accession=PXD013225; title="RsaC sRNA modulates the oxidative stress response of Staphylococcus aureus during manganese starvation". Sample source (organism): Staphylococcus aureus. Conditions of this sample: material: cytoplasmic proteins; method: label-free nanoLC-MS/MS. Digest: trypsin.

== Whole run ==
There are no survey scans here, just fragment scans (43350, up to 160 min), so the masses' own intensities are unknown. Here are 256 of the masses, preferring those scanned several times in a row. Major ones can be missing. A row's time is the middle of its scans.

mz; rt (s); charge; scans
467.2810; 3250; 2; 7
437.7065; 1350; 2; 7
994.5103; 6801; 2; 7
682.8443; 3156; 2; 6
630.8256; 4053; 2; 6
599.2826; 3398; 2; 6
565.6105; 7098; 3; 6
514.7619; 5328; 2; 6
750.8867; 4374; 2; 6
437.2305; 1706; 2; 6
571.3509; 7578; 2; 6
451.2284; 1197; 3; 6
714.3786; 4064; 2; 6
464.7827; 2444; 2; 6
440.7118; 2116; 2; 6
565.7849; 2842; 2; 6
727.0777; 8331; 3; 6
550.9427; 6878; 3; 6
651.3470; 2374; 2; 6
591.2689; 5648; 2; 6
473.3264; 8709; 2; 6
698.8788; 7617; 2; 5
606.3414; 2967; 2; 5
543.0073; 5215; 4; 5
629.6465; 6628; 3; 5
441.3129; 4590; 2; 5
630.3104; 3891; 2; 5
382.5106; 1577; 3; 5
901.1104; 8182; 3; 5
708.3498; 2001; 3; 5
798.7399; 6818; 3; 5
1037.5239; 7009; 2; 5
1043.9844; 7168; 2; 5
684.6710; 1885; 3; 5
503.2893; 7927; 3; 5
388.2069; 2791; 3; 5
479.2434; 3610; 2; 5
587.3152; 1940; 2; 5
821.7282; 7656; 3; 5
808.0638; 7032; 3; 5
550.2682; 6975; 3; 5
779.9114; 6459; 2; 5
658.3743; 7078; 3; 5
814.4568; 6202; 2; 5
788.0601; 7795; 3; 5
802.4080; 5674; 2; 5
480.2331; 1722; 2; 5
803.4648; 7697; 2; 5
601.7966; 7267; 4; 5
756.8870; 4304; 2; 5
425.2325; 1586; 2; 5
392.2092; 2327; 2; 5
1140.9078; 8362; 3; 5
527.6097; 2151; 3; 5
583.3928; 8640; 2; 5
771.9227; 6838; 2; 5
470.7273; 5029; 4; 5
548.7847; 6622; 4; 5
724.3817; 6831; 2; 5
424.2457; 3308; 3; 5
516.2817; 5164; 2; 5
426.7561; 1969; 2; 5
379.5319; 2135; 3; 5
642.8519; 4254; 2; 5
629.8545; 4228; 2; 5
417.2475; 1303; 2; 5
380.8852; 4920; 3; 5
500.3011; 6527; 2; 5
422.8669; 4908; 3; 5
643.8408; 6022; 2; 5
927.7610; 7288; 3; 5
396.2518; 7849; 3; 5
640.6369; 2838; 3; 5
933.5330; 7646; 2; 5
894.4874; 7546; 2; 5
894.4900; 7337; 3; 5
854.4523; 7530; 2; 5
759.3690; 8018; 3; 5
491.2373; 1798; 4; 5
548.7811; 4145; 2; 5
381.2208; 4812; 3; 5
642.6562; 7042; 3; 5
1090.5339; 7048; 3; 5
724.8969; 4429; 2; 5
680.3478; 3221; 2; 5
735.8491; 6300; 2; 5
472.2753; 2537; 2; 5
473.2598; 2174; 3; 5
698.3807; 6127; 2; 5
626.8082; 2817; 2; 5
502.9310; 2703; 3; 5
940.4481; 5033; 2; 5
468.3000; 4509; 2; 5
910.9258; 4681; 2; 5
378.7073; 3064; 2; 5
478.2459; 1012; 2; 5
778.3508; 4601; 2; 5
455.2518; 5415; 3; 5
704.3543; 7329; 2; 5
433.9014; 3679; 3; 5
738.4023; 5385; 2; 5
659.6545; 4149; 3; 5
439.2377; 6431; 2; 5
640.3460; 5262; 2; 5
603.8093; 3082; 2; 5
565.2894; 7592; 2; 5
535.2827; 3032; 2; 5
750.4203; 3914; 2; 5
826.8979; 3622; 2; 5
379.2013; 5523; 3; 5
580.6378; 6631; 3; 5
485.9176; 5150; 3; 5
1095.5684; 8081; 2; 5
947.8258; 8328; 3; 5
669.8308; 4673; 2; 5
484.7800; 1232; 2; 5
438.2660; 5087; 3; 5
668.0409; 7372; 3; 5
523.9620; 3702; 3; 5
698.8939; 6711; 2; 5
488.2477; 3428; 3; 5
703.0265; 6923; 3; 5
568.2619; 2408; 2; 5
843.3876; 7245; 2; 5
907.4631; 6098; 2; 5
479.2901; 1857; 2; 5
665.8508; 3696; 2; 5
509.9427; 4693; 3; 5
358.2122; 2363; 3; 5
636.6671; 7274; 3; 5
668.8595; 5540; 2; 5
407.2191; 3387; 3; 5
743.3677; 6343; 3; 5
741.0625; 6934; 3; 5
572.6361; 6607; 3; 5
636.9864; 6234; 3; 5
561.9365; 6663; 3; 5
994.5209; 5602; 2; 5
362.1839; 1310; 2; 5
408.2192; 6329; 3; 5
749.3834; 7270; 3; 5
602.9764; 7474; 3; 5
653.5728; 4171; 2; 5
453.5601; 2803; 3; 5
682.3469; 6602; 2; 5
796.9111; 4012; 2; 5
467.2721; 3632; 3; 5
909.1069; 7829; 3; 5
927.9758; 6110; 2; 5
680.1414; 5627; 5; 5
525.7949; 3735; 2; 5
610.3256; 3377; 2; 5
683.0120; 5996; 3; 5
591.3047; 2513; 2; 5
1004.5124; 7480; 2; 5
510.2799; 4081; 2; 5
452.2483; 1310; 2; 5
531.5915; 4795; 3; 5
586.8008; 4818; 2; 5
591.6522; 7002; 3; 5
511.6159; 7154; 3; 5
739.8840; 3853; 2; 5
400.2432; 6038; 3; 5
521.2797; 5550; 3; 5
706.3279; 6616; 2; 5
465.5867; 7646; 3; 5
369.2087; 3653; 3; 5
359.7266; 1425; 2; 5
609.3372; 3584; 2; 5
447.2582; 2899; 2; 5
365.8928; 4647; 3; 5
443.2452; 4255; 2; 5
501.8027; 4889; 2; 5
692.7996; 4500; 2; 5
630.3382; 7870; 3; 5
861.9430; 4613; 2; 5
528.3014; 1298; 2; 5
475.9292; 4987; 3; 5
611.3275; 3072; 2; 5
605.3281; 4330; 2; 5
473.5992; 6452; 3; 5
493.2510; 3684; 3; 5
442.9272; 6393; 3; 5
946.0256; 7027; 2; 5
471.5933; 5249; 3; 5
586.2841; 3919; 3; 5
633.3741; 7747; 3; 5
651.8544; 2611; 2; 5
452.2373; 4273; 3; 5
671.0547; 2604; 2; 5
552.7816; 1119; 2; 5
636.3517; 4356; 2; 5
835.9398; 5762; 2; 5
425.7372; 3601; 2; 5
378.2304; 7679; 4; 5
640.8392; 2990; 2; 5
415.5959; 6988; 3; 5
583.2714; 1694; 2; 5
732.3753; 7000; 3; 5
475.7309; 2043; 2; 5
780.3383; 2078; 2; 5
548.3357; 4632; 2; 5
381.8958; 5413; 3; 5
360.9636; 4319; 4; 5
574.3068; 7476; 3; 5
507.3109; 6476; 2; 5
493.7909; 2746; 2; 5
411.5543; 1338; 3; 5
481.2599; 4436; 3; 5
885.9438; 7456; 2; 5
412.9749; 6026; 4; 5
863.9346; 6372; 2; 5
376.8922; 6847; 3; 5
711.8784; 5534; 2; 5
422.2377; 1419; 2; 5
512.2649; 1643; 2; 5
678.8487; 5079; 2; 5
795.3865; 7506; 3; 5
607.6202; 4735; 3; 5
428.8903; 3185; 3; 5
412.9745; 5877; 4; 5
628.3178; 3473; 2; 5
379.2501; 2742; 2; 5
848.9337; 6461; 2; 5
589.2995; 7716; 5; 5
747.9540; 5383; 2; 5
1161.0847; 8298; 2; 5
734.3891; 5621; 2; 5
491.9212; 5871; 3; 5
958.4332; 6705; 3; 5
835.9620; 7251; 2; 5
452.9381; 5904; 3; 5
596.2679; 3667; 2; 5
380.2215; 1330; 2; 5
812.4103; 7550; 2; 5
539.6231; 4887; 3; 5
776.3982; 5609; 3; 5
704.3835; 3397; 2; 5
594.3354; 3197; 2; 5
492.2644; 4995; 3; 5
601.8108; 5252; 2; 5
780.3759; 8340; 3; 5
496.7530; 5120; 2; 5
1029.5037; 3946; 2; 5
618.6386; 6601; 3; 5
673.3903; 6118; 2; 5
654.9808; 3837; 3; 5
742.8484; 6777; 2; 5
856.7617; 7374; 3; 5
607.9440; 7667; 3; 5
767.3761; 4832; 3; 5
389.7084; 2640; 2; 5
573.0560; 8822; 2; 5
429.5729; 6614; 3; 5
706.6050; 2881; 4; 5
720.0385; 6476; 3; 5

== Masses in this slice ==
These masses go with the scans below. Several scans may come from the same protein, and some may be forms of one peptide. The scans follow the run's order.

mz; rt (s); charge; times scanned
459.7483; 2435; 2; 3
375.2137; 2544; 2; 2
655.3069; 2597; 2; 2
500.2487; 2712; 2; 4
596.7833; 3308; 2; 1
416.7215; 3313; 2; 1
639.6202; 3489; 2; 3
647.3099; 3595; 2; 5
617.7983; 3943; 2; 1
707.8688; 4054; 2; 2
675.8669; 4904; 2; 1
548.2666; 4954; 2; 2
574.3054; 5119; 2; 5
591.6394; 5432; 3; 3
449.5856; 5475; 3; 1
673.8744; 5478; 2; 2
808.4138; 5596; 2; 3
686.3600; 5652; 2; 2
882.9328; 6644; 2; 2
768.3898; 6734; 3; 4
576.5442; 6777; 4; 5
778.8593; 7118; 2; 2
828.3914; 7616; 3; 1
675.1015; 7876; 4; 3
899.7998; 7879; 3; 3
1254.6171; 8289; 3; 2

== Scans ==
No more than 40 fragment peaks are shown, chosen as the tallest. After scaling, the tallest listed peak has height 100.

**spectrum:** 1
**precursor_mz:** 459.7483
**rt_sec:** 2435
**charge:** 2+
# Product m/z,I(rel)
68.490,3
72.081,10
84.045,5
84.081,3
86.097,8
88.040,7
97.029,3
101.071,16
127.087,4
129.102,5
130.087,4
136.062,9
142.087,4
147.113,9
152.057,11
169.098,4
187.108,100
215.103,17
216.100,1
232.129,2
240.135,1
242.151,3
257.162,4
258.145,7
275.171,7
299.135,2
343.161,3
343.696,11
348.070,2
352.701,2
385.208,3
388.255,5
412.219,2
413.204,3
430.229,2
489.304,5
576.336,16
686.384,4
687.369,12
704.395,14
Ranked matches:
1) DVQSTLQK [99%]
Peak labels: 147.113 is y1 +K; 275.171 is y2 +Q; 388.255 is y3 +L; 489.304 is y4 +T; 576.336 is y5 +S; 704.395 is y6 +Q; 352.701 is y6++; 215.103 is b2 +DV; 343.161 is b3 +Q; 129.102 is y1-H2O; 130.087 is y1-NH3; 257.162 is y2-H2O; 258.145 is y2-NH3; 686.384 is y6-H2O; 687.369 is y6-NH3; 343.696 is y6-H2O++; 88.040 is a1; 187.108 is a2; 216.100 is int(QS); 242.151 is int(LQ); 430.229 is int(QSTL); 72.081 is imm V; 84.045 is imm Q-NH3; 84.081 is imm K-NH3; 86.097 is imm L/I; 101.071 is imm Q

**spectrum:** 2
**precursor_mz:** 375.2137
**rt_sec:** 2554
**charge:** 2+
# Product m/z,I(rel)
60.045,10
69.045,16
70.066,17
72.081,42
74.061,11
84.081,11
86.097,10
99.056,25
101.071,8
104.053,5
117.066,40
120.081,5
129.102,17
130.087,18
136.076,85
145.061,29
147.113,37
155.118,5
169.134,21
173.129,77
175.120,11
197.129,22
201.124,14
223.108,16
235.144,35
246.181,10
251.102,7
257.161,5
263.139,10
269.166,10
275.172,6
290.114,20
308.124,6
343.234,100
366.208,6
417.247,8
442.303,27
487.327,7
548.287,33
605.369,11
Ranked matches:
1) GSYVPVK [99%]
Peak labels: 147.113 is y1 +K; 246.181 is y2 +V; 343.234 is y3 +P; 442.303 is y4 +V; 605.369 is y5 +Y; 145.061 is b2 +GS; 308.124 is b3 +Y; 129.102 is y1-H2O; 130.087 is y1-NH3; 290.114 is b3-H2O; 117.066 is a2; 366.208 is precursor-H2O++; 169.134 is int(VP-CO); 197.129 is int(VP); 223.108 is int(SY-CO); 235.144 is int(YV-CO); 251.102 is int(SY); 263.139 is int(YV); 60.045 is imm S; 70.066 is imm P; 72.081 is imm V; 84.081 is imm K-NH3; 136.076 is imm Y

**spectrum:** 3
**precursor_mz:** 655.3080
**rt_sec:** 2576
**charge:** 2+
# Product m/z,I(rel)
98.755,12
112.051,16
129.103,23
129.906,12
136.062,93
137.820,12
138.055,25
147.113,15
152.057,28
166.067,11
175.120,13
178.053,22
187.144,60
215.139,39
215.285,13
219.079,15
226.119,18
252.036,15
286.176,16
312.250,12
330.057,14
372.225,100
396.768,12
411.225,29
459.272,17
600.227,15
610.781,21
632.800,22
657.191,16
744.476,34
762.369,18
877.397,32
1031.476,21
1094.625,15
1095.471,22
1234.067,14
Ranked matches:
1) TIAM[+15.9949]DSTDGVQR [99%]
Peak labels: 175.120 is y1 +R; 459.272 is y4 +GVQ; 762.369 is y7 +STD; 877.397 is y8 +D; 1095.471 is y10 +AM[+15.9949]; 215.139 is b2 +TI; 286.176 is b3 +A; 1031.476 is y10-CH4SO; 187.144 is a2

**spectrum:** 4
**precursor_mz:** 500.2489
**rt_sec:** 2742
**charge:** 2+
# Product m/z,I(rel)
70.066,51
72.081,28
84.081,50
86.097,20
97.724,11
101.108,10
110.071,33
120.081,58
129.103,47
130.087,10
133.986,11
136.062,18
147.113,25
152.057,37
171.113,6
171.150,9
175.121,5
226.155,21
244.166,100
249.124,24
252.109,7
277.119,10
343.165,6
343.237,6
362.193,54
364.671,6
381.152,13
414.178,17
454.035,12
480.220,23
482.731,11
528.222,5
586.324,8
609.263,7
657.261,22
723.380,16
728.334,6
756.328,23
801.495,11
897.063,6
Ranked matches:
1) FEHNEVPK [99%]
Peak labels: 147.113 is y1 +K; 244.166 is y2 +P; 343.237 is y3 +V; 586.324 is y5 +NE; 723.380 is y6 +H; 362.193 is y6++; 277.119 is b2 +FE; 414.178 is b3 +H; 528.222 is b4 +N; 657.261 is b5 +E; 756.328 is b6 +V; 129.103 is y1-H2O; 130.087 is y1-NH3; 226.155 is y2-H2O; 249.124 is a2; 728.334 is a6; 252.109 is int(HN); 381.152 is int(EHN); 480.220 is int(HNEV); 70.066 is imm P; 72.081 is imm V; 84.081 is imm K-NH3; 101.108 is imm K; 110.071 is imm H; 120.081 is imm F

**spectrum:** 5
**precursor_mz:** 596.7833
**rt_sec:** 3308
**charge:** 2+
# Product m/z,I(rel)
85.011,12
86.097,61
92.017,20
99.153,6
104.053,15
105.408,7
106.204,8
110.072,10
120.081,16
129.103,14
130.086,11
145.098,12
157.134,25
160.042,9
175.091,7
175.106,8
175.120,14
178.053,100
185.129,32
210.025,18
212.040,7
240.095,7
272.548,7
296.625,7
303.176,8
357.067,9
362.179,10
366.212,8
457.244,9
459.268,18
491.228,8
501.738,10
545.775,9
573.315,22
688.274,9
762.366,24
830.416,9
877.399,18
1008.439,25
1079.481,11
Compared with scan 3, the neutral mass is about 117.05 Da lighter. Shared peaks include scan 3's y1, y4, y7 and y8.
Ranked matches:
1) IAMDSTDGVQR [99%]
Peak labels: 175.120 is y1 +R; 303.176 is y2 +Q; 459.268 is y4 +GV; 762.366 is y7 +STD; 877.399 is y8 +D; 1008.439 is y9 +M; 1079.481 is y10 +A; 185.129 is b2 +IA; 157.134 is a2; 86.097 is imm L/I; 104.053 is imm M

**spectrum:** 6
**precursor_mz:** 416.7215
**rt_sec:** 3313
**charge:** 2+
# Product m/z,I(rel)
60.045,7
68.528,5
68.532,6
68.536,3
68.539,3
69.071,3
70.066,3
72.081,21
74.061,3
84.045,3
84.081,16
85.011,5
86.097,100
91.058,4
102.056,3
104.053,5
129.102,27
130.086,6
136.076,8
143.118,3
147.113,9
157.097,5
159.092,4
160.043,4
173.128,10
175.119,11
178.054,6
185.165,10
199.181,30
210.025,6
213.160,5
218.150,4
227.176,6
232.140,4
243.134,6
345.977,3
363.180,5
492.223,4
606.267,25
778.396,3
Ranked matches:
1) LLNEMGR [99%]
Peak labels: 175.119 is y1 +R; 232.140 is y2 +G; 363.180 is y3 +M; 492.223 is y4 +E; 606.267 is y5 +N; 227.176 is b2 +LL; 199.181 is a2; 84.045 is imm E-H2O; 86.097 is imm L/I; 102.056 is imm E; 104.053 is imm M

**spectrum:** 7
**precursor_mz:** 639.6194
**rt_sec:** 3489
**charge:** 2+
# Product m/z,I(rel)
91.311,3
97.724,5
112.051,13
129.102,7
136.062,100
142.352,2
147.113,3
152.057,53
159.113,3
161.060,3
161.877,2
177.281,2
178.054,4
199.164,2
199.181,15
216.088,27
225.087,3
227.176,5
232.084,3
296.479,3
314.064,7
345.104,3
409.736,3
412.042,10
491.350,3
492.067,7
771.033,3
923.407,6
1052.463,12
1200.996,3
Ranked matches: unknown

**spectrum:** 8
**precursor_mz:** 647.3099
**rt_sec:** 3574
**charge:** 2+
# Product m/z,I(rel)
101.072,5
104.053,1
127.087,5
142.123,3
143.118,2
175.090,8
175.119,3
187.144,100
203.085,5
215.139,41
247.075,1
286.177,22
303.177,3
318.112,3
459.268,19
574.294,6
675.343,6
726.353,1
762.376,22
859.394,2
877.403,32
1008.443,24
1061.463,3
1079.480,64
Against scan 3, this peptide measures about 16.00 Da lighter. Recurring here: that scan's b2, b3, y1, y4, y7 and y8. Moved by the same mass: that scan's y10 to 1079.480.
Ranked matches:
1) TIAMDSTDGVQR [99%]
Peak labels: 175.119 is y1 +R; 303.177 is y2 +Q; 459.268 is y4 +GV; 574.294 is y5 +D; 675.343 is y6 +T; 762.376 is y7 +S; 877.403 is y8 +D; 1008.443 is y9 +M; 1079.480 is y10 +A; 215.139 is b2 +TI; 286.177 is b3 +A; 859.394 is y8-H2O; 1061.463 is y10-H2O; 187.144 is a2; 175.090 is int(AM-CO); 203.085 is int(AM); 247.075 is int(MD); 318.112 is int(AMD); 101.072 is imm Q; 104.053 is imm M

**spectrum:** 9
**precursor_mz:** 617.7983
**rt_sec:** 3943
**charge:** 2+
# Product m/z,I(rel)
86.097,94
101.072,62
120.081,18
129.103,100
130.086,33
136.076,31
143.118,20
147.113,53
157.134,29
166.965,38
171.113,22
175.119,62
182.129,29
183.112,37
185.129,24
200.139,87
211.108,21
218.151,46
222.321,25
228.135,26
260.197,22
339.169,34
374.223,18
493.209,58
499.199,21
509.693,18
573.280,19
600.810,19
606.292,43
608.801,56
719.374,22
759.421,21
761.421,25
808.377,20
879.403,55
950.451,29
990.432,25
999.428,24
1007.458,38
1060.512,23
Ranked matches:
1) QVQC[+57.0215]IIC[+57.0215]DAK [99%]
Peak labels: 147.113 is y1 +K; 218.151 is y2 +A; 493.209 is y4 +C[+57.0215]D; 606.292 is y5 +I; 719.374 is y6 +I; 879.403 is y7 +C[+57.0215]; 1007.458 is y8 +Q; 228.135 is b2 +QV; 129.103 is y1-H2O; 130.086 is y1-NH3; 990.432 is y8-NH3; 211.108 is b2-NH3; 339.169 is b3-NH3; 499.199 is b4-NH3; 999.428 is b8-H2O; 101.072 is a1; 200.139 is a2; 608.801 is precursor-H2O++; 86.097 is imm L/I

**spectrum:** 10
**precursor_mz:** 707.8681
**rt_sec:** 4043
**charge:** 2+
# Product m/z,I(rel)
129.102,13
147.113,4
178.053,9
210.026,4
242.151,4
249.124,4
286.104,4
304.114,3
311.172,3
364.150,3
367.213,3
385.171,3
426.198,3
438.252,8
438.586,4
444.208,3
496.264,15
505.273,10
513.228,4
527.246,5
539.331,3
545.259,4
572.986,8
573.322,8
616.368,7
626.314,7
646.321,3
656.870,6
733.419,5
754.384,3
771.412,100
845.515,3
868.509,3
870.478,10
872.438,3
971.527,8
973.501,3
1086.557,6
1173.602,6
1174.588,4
Ranked matches:
1) AGLSDTVPGQTVNR [90%]
Peak labels: 771.412 is y7; 870.478 is y8 +V; 971.527 is y9 +T; 1086.557 is y10 +D; 1173.602 is y11 +S; 242.151 is b3 +AGL; 444.208 is b5 +SD; 545.259 is b6 +T; 754.384 is y7-NH3; 311.172 is b4-H2O; 426.198 is b5-H2O; 527.246 is b6-H2O; 626.314 is b7-H2O; 286.104 is int(SDT-H2O); 304.114 is int(SDT)

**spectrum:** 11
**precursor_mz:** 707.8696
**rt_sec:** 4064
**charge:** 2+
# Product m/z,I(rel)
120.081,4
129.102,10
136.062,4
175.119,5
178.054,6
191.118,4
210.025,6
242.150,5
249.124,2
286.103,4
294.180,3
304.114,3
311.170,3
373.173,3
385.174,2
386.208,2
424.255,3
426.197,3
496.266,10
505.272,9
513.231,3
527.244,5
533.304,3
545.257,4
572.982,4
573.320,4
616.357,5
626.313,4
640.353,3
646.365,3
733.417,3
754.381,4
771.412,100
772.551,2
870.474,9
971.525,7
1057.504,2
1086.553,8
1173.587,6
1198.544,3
Same precursor as scan 10 and at about the same time. Shared peaks include that scan's b3, b6, y7, y8, y9, y10 and y11.
Ranked matches:
1) AGLSDTVPGQTVNR [90%]
Peak labels: 175.119 is y1 +R; 771.412 is y7; 386.208 is y7++; 870.474 is y8 +V; 971.525 is y9 +T; 1086.553 is y10 +D; 1173.587 is y11 +S; 242.150 is b3 +AGL; 545.257 is b6 +SDT; 754.381 is y7-NH3; 311.170 is b4-H2O; 426.197 is b5-H2O; 527.244 is b6-H2O; 626.313 is b7-H2O; 286.103 is int(SDT-H2O); 304.114 is int(SDT); 373.173 is int(GLSD)

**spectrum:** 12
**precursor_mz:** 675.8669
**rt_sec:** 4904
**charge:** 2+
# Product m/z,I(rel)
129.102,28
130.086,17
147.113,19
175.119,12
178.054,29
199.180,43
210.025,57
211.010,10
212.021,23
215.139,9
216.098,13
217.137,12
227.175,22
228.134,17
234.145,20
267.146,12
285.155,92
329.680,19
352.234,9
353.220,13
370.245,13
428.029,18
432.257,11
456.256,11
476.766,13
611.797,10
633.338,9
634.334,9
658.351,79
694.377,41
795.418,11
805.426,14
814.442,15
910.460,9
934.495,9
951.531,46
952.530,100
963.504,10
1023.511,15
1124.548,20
Ranked matches:
1) LLTNNTPYSISK [99%]
Peak labels: 147.113 is y1 +K; 234.145 is y2 +S; 694.377 is y6; 795.418 is y7 +T; 1023.511 is y9 +NN; 1124.548 is y10 +T; 227.175 is b2 +LL; 129.102 is y1-H2O; 130.086 is y1-NH3; 199.180 is a2

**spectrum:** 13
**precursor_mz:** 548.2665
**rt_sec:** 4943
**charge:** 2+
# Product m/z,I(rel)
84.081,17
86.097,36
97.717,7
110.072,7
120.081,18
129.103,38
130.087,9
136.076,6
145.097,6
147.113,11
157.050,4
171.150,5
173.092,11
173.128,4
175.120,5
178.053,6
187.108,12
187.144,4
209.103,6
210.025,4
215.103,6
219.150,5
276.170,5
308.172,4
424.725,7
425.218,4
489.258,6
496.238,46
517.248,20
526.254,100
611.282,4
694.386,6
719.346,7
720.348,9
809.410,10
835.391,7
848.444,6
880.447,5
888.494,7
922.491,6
Ranked matches:
1) KALEDYDNK [25%]
Peak labels: 147.113 is y1 +K; 720.348 is b6; 835.391 is b7 +D; 129.103 is y1-H2O; 130.087 is y1-NH3; 84.081 is imm K-NH3; 86.097 is imm L/I; 136.076 is imm Y

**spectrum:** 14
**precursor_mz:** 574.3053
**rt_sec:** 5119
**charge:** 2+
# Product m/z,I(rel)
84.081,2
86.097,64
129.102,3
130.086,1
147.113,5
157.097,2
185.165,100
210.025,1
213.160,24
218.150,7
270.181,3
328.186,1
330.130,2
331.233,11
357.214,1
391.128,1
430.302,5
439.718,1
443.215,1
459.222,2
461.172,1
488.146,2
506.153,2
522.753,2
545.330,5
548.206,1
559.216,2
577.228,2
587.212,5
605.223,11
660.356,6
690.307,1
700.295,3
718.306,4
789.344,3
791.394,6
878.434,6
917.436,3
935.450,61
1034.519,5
Ranked matches:
1) LVGSMDDVIAK [99%]
Peak labels: 147.113 is y1 +K; 218.150 is y2 +A; 331.233 is y3 +I; 430.302 is y4 +V; 545.330 is y5 +D; 660.356 is y6 +D; 791.394 is y7 +M; 878.434 is y8 +S; 439.718 is y8++; 935.450 is y9 +G; 1034.519 is y10 +V; 213.160 is b2 +LV; 270.181 is b3 +G; 357.214 is b4 +S; 718.306 is b7 +MDD; 129.102 is y1-H2O; 130.086 is y1-NH3; 917.436 is y9-H2O; 459.222 is y9-H2O++; 700.295 is b7-H2O; 185.165 is a2; 157.097 is int(VG); 328.186 is int(DVI); 330.130 is int(DDV); 391.128 is int(GSMD); 443.215 is int(DDVI); 461.172 is int(MDDV); 84.081 is imm K-NH3; 86.097 is imm L/I

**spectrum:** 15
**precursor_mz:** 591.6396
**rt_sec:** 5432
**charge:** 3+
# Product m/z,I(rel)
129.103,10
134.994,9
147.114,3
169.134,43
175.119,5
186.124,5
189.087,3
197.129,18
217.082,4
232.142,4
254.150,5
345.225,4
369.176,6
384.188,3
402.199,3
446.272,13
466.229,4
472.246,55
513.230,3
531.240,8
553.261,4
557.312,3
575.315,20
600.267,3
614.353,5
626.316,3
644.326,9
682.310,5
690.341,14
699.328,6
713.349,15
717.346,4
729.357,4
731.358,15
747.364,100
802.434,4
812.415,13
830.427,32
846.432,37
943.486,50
Ranked matches:
1) DTGKEISVPVGDETLGR [99%]
Peak labels: 175.119 is y1 +R; 232.142 is y2 +G; 345.225 is y3 +L; 446.272 is y4 +T; 575.315 is y5 +E; 690.341 is y6 +D; 747.364 is y7 +G; 846.432 is y8 +V; 943.486 is y9 +P; 472.246 is y9++; 217.082 is b2 +DT; 402.199 is b4 +GK; 531.240 is b5 +E; 644.326 is b6 +I; 731.358 is b7 +S; 830.427 is b8 +V; 729.357 is y7-H2O; 384.188 is b4-H2O; 513.230 is b5-H2O; 626.316 is b6-H2O; 713.349 is b7-H2O; 812.415 is b8-H2O; 189.087 is a2; 802.434 is a8; 169.134 is int(VP-CO); 186.124 is int(GK); 197.129 is int(VP); 254.150 is int(PVG); 369.176 is int(PVGD)

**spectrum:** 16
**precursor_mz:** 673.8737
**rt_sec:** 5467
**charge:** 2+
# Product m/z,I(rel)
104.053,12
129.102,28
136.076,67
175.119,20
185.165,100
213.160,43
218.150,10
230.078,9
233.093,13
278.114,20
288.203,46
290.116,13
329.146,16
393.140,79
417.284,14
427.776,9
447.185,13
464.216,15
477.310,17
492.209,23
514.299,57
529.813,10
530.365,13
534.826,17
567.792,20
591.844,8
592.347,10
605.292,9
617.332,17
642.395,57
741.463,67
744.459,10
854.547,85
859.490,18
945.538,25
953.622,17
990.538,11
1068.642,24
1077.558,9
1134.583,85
Compared with scan 14, this peptide measures about 199.14 Da heavier. The peaks in common include scan 14's b2 and y2. Shifted by that mass: that scan's y3 to 530.365 (y5 here), y5 to 744.459 (y7 here), y6 to 859.490 (y8 here), y7 to 990.538 (y9 here), y8 to 1077.558 (y10 here).
Ranked matches:
1) LVGSMDDVIAKAK [99%]
Peak labels: 218.150 is y2 +AK; 417.284 is y4 +AK; 530.365 is y5 +I; 744.459 is y7 +DV; 859.490 is y8 +D; 990.538 is y9 +M; 1077.558 is y10 +S; 1134.583 is y11 +G; 567.792 is y11++; 617.332 is y12++ +V; 213.160 is b2 +LV; 129.102 is y1-H2O; 185.165 is a2; 104.053 is imm M
Probable second peptide in the scan: YNDVLVKPEIR (2+, m/z 673.38): 175.119 is y1; 278.114 is b2; 288.203 is y2; 393.140 is b3; 492.209 is b4; 514.299 is y4; 605.292 is b5; 642.395 is y5; 741.463 is y6; 854.547 is y7; 1068.642 is y9

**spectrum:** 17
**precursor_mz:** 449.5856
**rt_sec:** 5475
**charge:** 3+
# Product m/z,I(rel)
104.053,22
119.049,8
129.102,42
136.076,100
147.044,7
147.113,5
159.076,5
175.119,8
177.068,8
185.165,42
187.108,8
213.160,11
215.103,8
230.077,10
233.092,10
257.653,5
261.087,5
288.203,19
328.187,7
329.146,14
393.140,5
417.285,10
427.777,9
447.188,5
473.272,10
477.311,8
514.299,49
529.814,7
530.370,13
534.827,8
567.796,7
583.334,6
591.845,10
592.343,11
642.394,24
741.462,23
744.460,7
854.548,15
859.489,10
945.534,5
Ranked matches:
1) YNDVLVKPEIR isolated at M+1 [90%]
Peak labels: 175.119 is y1 +R; 288.203 is y2 +I; 514.299 is y4 +PE; 257.653 is y4++; 642.394 is y5 +K; 741.462 is y6 +V; 854.548 is y7 +L; 427.777 is y7++; 477.311 is y8++ +V; 534.827 is y9++ +D; 591.845 is y10++ +N; 393.140 is b3 +YND; 583.334 is y10-NH3++; 261.087 is b2-NH3; 187.108 is int(DV-CO); 215.103 is int(DV); 230.077 is int(ND); 328.187 is int(DVL); 329.146 is int(NDV); 136.076 is imm Y; 592.343 is y10++ iso1
Probable second peptide in the scan: LVGSMDDVIAKAK (3+, m/z 449.58): 147.113 is y1; 213.160 is b2; 417.285 is y4; 530.370 is y5; 744.460 is y7; 859.489 is y8

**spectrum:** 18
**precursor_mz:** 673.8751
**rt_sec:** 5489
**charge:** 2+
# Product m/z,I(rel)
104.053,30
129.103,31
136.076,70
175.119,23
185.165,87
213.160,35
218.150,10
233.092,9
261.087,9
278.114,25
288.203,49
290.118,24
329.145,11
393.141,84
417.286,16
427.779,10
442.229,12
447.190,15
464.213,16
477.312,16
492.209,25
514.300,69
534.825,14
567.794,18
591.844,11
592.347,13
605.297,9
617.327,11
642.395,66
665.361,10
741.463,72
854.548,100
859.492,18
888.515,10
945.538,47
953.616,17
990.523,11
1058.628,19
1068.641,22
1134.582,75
Ranked matches:
1) YNDVLVKPEIR isolated at M+1 [90%]
Peak labels: 175.119 is y1 +R; 288.203 is y2 +I; 514.300 is y4 +PE; 642.395 is y5 +K; 741.463 is y6 +V; 854.548 is y7 +L; 427.779 is y7++; 953.616 is y8 +V; 477.312 is y8++; 1068.641 is y9 +D; 534.825 is y9++; 591.844 is y10++ +N; 278.114 is b2 +YN; 393.141 is b3 +D; 492.209 is b4 +V; 605.297 is b5 +L; 261.087 is b2-NH3; 464.213 is a4; 329.145 is int(NDV); 442.229 is int(NDVL); 136.076 is imm Y; 592.347 is y10++ iso1
Probable second peptide in the scan: LVGSMDDVIAKAK (2+, m/z 673.87): 213.160 is b2; 218.150 is y2; 417.286 is y4; 859.492 is y8; 990.523 is y9; 1134.582 is y11

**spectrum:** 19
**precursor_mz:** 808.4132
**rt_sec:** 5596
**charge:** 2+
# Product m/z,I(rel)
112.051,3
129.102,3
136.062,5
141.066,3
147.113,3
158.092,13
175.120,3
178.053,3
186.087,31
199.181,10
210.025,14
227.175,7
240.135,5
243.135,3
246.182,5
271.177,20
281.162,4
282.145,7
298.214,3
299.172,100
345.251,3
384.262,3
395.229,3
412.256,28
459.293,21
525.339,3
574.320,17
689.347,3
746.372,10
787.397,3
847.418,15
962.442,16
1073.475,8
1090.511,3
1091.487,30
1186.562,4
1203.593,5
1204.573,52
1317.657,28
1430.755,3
Ranked matches: unassigned

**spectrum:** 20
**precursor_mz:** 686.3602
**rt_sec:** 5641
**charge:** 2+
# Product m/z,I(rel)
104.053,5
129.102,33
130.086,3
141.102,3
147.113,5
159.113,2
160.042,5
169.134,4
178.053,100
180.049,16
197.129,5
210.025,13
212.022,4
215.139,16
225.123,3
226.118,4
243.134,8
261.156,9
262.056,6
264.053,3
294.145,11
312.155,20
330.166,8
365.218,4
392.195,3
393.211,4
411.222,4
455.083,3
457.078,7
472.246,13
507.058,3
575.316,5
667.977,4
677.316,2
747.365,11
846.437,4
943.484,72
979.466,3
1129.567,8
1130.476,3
Relative to scan 15, the neutral mass is about 401.19 Da lighter. The peaks in common include scan 15's y5, y7, y8, y9 and y9++. Shifted by that mass: that scan's b6 to 243.134 (b2 here), b7 to 330.166 (b3 here).
Ranked matches:
1) EISVPVGDETLGR [99%]
Peak labels: 575.316 is y5; 747.365 is y7 +GD; 846.437 is y8 +V; 943.484 is y9 +P; 472.246 is y9++; 243.134 is b2 +EI; 330.166 is b3 +S; 225.123 is b2-H2O; 312.155 is b3-H2O; 411.222 is b4-H2O; 215.139 is a2

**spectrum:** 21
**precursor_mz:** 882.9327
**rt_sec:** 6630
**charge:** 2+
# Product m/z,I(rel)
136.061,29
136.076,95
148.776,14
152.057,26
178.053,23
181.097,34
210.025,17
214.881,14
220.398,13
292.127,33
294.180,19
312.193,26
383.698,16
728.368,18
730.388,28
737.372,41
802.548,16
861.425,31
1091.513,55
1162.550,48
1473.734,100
Ranked matches:
1) YQPTLATEMGQLQER [90%]
Peak labels: 730.388 is y6; 861.425 is y7 +M; 1091.513 is y9 +TE; 1162.550 is y10 +A; 1473.734 is y13 +PTL; 737.372 is y13++; 292.127 is b2 +YQ; 728.368 is y13-H2O++; 294.180 is int(PTL-H2O); 312.193 is int(PTL); 136.076 is imm Y

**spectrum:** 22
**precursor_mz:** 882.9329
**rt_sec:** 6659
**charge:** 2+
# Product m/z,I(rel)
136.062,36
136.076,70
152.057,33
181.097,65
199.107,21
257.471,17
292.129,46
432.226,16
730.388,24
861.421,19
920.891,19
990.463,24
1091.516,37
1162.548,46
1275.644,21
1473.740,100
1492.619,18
Same precursor as scan 21 and at about the same time. The peaks in common include that scan's b2, y6, y7, y9, y10 and y13.
Ranked matches:
1) YQPTLATEMGQLQER [99%]
Peak labels: 432.226 is y3 +QER; 730.388 is y6 +GQL; 861.421 is y7 +M; 990.463 is y8 +E; 1091.516 is y9 +T; 1162.548 is y10 +A; 1275.644 is y11 +L; 1473.740 is y13 +PT; 292.129 is b2 +YQ; 181.097 is int(PT-H2O); 199.107 is int(PT); 136.076 is imm Y

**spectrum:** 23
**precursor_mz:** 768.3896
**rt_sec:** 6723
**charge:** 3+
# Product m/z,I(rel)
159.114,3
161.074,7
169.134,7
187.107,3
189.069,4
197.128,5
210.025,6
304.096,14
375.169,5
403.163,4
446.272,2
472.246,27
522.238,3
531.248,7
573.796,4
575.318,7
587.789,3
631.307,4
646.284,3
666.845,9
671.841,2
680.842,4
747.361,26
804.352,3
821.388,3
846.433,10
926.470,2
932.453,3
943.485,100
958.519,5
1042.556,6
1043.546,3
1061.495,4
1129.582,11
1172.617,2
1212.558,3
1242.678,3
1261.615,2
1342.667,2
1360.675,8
Compared with scan 15, the neutral mass is about 530.25 Da heavier. Shared peaks include scan 15's y4, y5, y7, y8, y9 and y9++. Moved by the same mass: that scan's b4 to 932.453 (b9 here), b5 to 1061.495 (b10 here), b7 to 1261.615 (b12 here), b8 to 1360.675 (b13 here).
Ranked matches:
1) GMDVKDTGKEISVPVGDETLGR [99%]
Peak labels: 446.272 is y4; 575.318 is y5 +E; 747.361 is y7 +GD; 846.433 is y8 +V; 943.485 is y9 +P; 472.246 is y9++; 1042.556 is y10 +V; 1129.582 is y11 +S; 1242.678 is y12 +I; 189.069 is b2 +GM; 304.096 is b3 +D; 403.163 is b4 +V; 646.284 is b6 +KD; 804.352 is b8 +TG; 932.453 is b9 +K; 1061.495 is b10 +E; 531.248 is b10++; 587.789 is b11++ +I; 1261.615 is b12 +S; 631.307 is b12++; 1360.675 is b13 +V; 680.842 is b13++; 926.470 is y9-NH3; 522.238 is b10-H2O++; 1342.667 is b13-H2O; 671.841 is b13-H2O++; 161.074 is a2; 375.169 is a4; 159.114 is int(SV-CO); 169.134 is int(VP-CO); 187.107 is int(SV); 197.128 is int(VP)

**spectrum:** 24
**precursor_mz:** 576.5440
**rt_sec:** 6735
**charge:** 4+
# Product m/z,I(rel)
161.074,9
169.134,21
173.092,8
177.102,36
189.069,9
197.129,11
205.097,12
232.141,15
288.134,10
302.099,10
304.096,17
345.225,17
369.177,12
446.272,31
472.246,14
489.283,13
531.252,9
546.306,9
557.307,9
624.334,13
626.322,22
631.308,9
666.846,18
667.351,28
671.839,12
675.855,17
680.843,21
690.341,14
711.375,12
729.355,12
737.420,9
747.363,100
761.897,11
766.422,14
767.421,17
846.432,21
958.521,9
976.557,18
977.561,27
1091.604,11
The same neutral mass as scan 23, in a different charge state and at about the same time. Recurring here: that scan's b2, b3, b12++, b13++, y4, y7, y8 and y9++.
Ranked matches:
1) GMDVKDTGKEISVPVGDETLGR [99%]
Peak labels: 232.141 is y2 +GR; 345.225 is y3 +L; 446.272 is y4 +T; 690.341 is y6 +DE; 747.363 is y7 +G; 846.432 is y8 +V; 472.246 is y9++ +P; 189.069 is b2 +GM; 304.096 is b3 +D; 631.308 is b12++; 680.843 is b13++ +V; 557.307 is y5-H2O; 671.839 is b13-H2O++; 161.074 is a2; 169.134 is int(VP-CO); 197.129 is int(VP); 302.099 is int(GDE); 369.177 is int(PVGD)

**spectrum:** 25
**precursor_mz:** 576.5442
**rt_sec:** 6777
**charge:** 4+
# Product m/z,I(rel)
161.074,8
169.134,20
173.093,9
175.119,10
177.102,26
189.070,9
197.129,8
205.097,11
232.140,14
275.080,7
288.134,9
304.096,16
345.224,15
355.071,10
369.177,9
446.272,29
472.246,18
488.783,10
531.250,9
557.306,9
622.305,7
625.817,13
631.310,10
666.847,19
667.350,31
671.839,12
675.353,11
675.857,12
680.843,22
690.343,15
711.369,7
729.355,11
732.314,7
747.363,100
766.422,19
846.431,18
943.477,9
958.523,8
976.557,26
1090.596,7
The same neutral mass as scan 23, in a different charge state. Shared peaks include that scan's b3, b12++, b13++, y4, y7, y8, y9 and y9++.
Ranked matches:
1) GMDVKDTGKEISVPVGDETLGR [99%]
Peak labels: 175.119 is y1 +R; 232.140 is y2 +G; 345.224 is y3 +L; 446.272 is y4 +T; 690.343 is y6 +DE; 747.363 is y7 +G; 846.431 is y8 +V; 943.477 is y9 +P; 472.246 is y9++; 189.070 is b2 +GM; 304.096 is b3 +D; 631.310 is b12++; 680.843 is b13++ +V; 557.306 is y5-H2O; 622.305 is b12-H2O++; 671.839 is b13-H2O++; 161.074 is a2; 169.134 is int(VP-CO); 197.129 is int(VP); 369.177 is int(PVGD)

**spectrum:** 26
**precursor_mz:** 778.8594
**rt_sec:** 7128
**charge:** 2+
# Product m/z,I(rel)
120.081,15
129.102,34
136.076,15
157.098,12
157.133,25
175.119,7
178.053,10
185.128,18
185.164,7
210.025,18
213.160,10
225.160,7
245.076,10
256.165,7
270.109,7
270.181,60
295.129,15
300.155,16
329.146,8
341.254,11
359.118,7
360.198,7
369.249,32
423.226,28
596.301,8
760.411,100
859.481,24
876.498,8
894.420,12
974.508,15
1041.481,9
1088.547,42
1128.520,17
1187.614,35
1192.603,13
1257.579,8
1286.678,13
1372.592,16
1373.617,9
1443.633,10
Ranked matches:
1) IADESFDGDALKFE [99%]
Peak labels: 295.129 is y2 +FE; 423.226 is y3 +K; 894.420 is y8; 1041.481 is y9 +F; 1128.520 is y10 +S; 1372.592 is y12 +DE; 1443.633 is y13 +A; 185.128 is b2 +IA; 300.155 is b3 +D; 157.133 is a2; 359.118 is int(DGDA); 120.081 is imm F
Probable second peptide in the scan: GVIVVNDVPGFVANR (2+, m/z 778.44): 157.098 is b2; 175.119 is y1; 270.181 is b3; 360.198 is y3; 369.249 is b4; 760.411 is y7; 859.481 is y8; 974.508 is y9; 1088.547 is y10; 1187.614 is y11; 1286.678 is y12

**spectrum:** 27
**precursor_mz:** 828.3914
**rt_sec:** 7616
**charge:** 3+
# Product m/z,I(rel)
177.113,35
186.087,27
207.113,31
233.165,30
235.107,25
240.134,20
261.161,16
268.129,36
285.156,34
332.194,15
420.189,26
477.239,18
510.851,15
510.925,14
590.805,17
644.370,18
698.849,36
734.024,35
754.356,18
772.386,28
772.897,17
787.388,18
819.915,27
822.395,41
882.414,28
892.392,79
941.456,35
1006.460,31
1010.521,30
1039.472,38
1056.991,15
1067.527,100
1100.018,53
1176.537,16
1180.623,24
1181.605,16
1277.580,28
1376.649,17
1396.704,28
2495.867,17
Ranked matches:
1) QGVSTEGATIYVTHFPC[+57.0215]LNC[+57.0215]TK [90%]
Peak labels: 1039.472 is y8; 1176.537 is y9 +H; 1277.580 is y10 +T; 1376.649 is y11 +V; 941.456 is y16++; 1100.018 is y19++ +STE; 186.087 is b2 +QG; 285.156 is b3 +V; 268.129 is b3-NH3; 787.388 is b15-H2O++; 822.395 is precursor-H2O+++

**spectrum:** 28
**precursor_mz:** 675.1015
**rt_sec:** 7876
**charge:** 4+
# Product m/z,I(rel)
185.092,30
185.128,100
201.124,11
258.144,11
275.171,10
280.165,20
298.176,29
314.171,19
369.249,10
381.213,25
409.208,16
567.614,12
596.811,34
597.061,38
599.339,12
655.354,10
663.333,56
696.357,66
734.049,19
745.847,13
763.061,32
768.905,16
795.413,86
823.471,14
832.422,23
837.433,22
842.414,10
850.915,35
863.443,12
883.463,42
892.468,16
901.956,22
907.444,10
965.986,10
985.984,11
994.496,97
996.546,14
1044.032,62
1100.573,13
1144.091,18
Ranked matches:
1) ALEPSIVGQEHYEVARDVQSTLQK [90%]
Peak labels: 275.171 is y2 +QK; 768.905 is y13++; 837.433 is y14++ +H; 901.956 is y15++ +E; 965.986 is y16++ +Q; 994.496 is y17++ +G; 663.333 is y17+++; 1044.032 is y18++ +V; 696.357 is y18+++; 1100.573 is y19++ +I; 734.049 is y19+++; 1144.091 is y20++ +S; 763.061 is y20+++; 795.413 is y21+++ +P; 596.811 is y21++++; 185.128 is b2 +AL; 314.171 is b3 +E; 258.144 is y2-NH3; 985.984 is y17-NH3++; 185.092 is int(PS); 201.124 is int(SI); 280.165 is int(PSI-H2O); 298.176 is int(PSI); 597.061 is y21++++ iso1

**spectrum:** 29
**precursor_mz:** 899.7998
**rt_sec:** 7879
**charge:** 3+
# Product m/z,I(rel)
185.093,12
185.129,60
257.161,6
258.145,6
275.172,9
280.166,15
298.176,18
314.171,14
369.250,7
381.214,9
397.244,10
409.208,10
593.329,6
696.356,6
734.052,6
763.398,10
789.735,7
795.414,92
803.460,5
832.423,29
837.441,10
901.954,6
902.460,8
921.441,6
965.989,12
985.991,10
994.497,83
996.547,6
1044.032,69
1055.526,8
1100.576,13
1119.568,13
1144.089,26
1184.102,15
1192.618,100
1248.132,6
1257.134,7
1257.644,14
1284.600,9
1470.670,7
Same neutral mass as scan 28, at another charge and at about the same time. Recurring here: that scan's y14++, y15++, y16++, y17++, y18++, y19++, y20++ and y21+++.
Ranked matches:
1) ALEPSIVGQEHYEVARDVQSTLQK [90%]
Peak labels: 275.172 is y2 +QK; 803.460 is y7; 837.441 is y14++; 901.954 is y15++ +E; 965.989 is y16++ +Q; 994.497 is y17++ +G; 1044.032 is y18++ +V; 1100.576 is y19++ +I; 1144.089 is y20++ +S; 1192.618 is y21++ +P; 795.414 is y21+++; 1257.134 is y22++ +E; 185.129 is b2 +AL; 314.171 is b3 +E; 257.161 is y2-H2O; 258.145 is y2-NH3; 985.991 is y17-NH3++; 1184.102 is y21-NH3++; 1248.132 is y22-H2O++; 593.329 is b6-H2O; 185.093 is int(PS); 280.166 is int(PSI-H2O); 298.176 is int(PSI); 397.244 is int(PSIV); 902.460 is y15++ iso1; 1257.644 is y22++ iso1

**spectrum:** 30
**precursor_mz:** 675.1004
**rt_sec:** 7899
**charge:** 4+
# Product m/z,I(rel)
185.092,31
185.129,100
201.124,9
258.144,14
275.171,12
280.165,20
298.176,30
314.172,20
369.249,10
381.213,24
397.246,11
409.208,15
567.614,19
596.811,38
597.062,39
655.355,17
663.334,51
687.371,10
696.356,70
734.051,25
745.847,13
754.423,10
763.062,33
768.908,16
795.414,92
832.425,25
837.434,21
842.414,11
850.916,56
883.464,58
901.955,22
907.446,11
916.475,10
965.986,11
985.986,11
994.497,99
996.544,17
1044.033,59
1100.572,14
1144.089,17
The same precursor as scan 28 and at about the same time. Shared peaks include scan 28's y18++, y18+++, y19++, y19+++, y20++, y20+++, y21+++ and y21++++.
Ranked matches:
1) ALEPSIVGQEHYEVARDVQSTLQK [99%]
Peak labels: 275.171 is y2 +QK; 687.371 is y12++; 768.908 is y13++ +Y; 837.434 is y14++ +H; 901.955 is y15++ +E; 965.986 is y16++ +Q; 994.497 is y17++ +G; 663.334 is y17+++; 1044.033 is y18++ +V; 696.356 is y18+++; 1100.572 is y19++ +I; 734.051 is y19+++; 1144.089 is y20++ +S; 763.062 is y20+++; 795.414 is y21+++ +P; 596.811 is y21++++; 185.129 is b2 +AL; 314.172 is b3 +E; 258.144 is y2-NH3; 985.986 is y17-NH3++; 185.092 is int(PS); 201.124 is int(SI); 280.165 is int(PSI-H2O); 298.176 is int(PSI); 397.246 is int(PSIV); 597.062 is y21++++ iso1

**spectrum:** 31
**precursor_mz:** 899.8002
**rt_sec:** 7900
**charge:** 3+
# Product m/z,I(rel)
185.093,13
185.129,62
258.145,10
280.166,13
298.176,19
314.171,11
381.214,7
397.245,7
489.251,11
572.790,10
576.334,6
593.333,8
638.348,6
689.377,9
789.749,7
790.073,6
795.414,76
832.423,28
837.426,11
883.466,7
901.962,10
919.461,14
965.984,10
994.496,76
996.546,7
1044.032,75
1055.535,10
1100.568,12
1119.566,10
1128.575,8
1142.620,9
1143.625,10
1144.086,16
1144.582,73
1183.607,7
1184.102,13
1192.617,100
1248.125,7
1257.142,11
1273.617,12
Same precursor as scan 29 and at about the same time. Shared peaks include scan 29's y16++, y17++, y18++, y19++, y20++, y21++, y21+++ and y22++.
Ranked matches:
1) ALEPSIVGQEHYEVARDVQSTLQK [90%]
Peak labels: 576.334 is y5; 837.426 is y14++; 901.962 is y15++ +E; 965.984 is y16++ +Q; 994.496 is y17++ +G; 1044.032 is y18++ +V; 1100.568 is y19++ +I; 1144.086 is y20++ +S; 1192.617 is y21++ +P; 795.414 is y21+++; 1257.142 is y22++ +E; 185.129 is b2 +AL; 314.171 is b3 +E; 258.145 is y2-NH3; 1183.607 is y21-H2O++; 1184.102 is y21-NH3++; 1248.125 is y22-H2O++; 593.333 is b6-H2O; 572.790 is b11-NH3++; 185.093 is int(PS); 280.166 is int(PSI-H2O); 298.176 is int(PSI); 397.245 is int(PSIV)

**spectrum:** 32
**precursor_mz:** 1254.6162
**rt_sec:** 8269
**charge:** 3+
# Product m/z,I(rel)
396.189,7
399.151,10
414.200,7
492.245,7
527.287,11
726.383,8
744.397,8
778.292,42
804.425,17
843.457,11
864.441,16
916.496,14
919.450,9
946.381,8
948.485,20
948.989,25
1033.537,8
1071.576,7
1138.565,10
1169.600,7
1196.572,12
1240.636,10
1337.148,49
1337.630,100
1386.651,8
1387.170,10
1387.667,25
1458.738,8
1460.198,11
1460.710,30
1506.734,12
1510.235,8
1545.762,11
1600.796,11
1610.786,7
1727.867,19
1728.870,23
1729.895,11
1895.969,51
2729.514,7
Ranked matches:
1) GSVTSIQAVFVPADDYTDPAPATAFAHLDATTNLER [90%]
Peak labels: 804.425 is y7; 919.450 is y8 +D; 1169.600 is y10 +HL; 1240.636 is y11 +A; 1458.738 is y13 +AF; 1727.867 is y16 +PAT; 864.441 is y16++; 1895.969 is y18 +PA; 948.485 is y18++; 1337.148 is y25++; 1386.651 is y26++ +V; 1460.198 is y27++ +F; 744.397 is b8; 843.457 is b9 +V; 414.200 is b5-H2O; 527.287 is b6-H2O; 726.383 is b8-H2O; 1071.576 is b11-H2O; 1506.734 is b30-NH3++; 399.151 is int(PADD); 948.989 is y18++ iso1; 1460.710 is y27++ iso1; 1728.870 is y16 iso1

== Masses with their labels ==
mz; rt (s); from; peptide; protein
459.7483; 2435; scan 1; DVQSTLQK; atpD
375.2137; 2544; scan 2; GSYVPVK; atpD
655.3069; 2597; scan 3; TIAM[+15.9949]DSTDGVQR; atpD
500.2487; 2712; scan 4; FEHNEVPK; atpD
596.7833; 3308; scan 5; IAMDSTDGVQR; atpD
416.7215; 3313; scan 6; LLNEMGR; fadA
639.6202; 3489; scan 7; unknown; -
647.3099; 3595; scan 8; TIAMDSTDGVQR; atpD
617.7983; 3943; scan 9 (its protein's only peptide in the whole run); QVQC[+57.0215]IIC[+57.0215]DAK; YlaI family protein (A0A850FWP0) (rests on one peptide)
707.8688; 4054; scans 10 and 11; AGLSDTVPGQTVNR; fadA
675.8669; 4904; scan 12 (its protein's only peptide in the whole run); LLTNNTPYSISK; DNA-binding protein (W8TWM6) (rests on one peptide)
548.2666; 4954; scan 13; KALEDYDNK (only a guess); Phage tail tape measure protein (A0A6G4JJD3), if the peptide is right
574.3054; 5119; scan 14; LVGSMDDVIAK; atpD
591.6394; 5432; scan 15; DTGKEISVPVGDETLGR; atpD
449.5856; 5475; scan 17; YNDVLVKPEIR isolated at M+1; trpS
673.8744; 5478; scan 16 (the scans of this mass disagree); LVGSMDDVIAKAK; atpD
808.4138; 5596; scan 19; unknown; -
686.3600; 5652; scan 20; EISVPVGDETLGR; atpD
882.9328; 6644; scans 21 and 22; YQPTLATEMGQLQER; atpD
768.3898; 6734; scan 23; GMDVKDTGKEISVPVGDETLGR; atpD
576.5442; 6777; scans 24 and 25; GMDVKDTGKEISVPVGDETLGR; atpD
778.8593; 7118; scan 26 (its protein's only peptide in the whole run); IADESFDGDALKFE; Ferredoxin (A0AB37XN93) (rests on one peptide)
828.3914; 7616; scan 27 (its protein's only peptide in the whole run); QGVSTEGATIYVTHFPC[+57.0215]LNC[+57.0215]TK; ComE operon protein 2 (A0A380EKP3) (rests on one peptide)
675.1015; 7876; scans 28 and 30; ALEPSIVGQEHYEVARDVQSTLQK; atpD
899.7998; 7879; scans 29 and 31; ALEPSIVGQEHYEVARDVQSTLQK; atpD
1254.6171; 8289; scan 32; GSVTSIQAVFVPADDYTDPAPATAFAHLDATTNLER; atpD

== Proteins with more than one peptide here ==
- Scans 1, 2, 3, 4, 5, 8, 14, 15, 16, 20, 21, 22, 23, 24, 25, 28, 29, 30, 31 and 32: 13 peptides of ATP synthase subunit beta (atpD, P63679). These scans cover residues 18-25, 58-91, 274-288, 295-330, 350-373, 422-428 and 452-464 of its 470 residues.
- Scans 6, 10 and 11: 2 peptides of Probable acetyl-CoA acyltransferase (fadA, Q93SM1). These scans cover residues 80-93 and 364-370 of its 397 residues.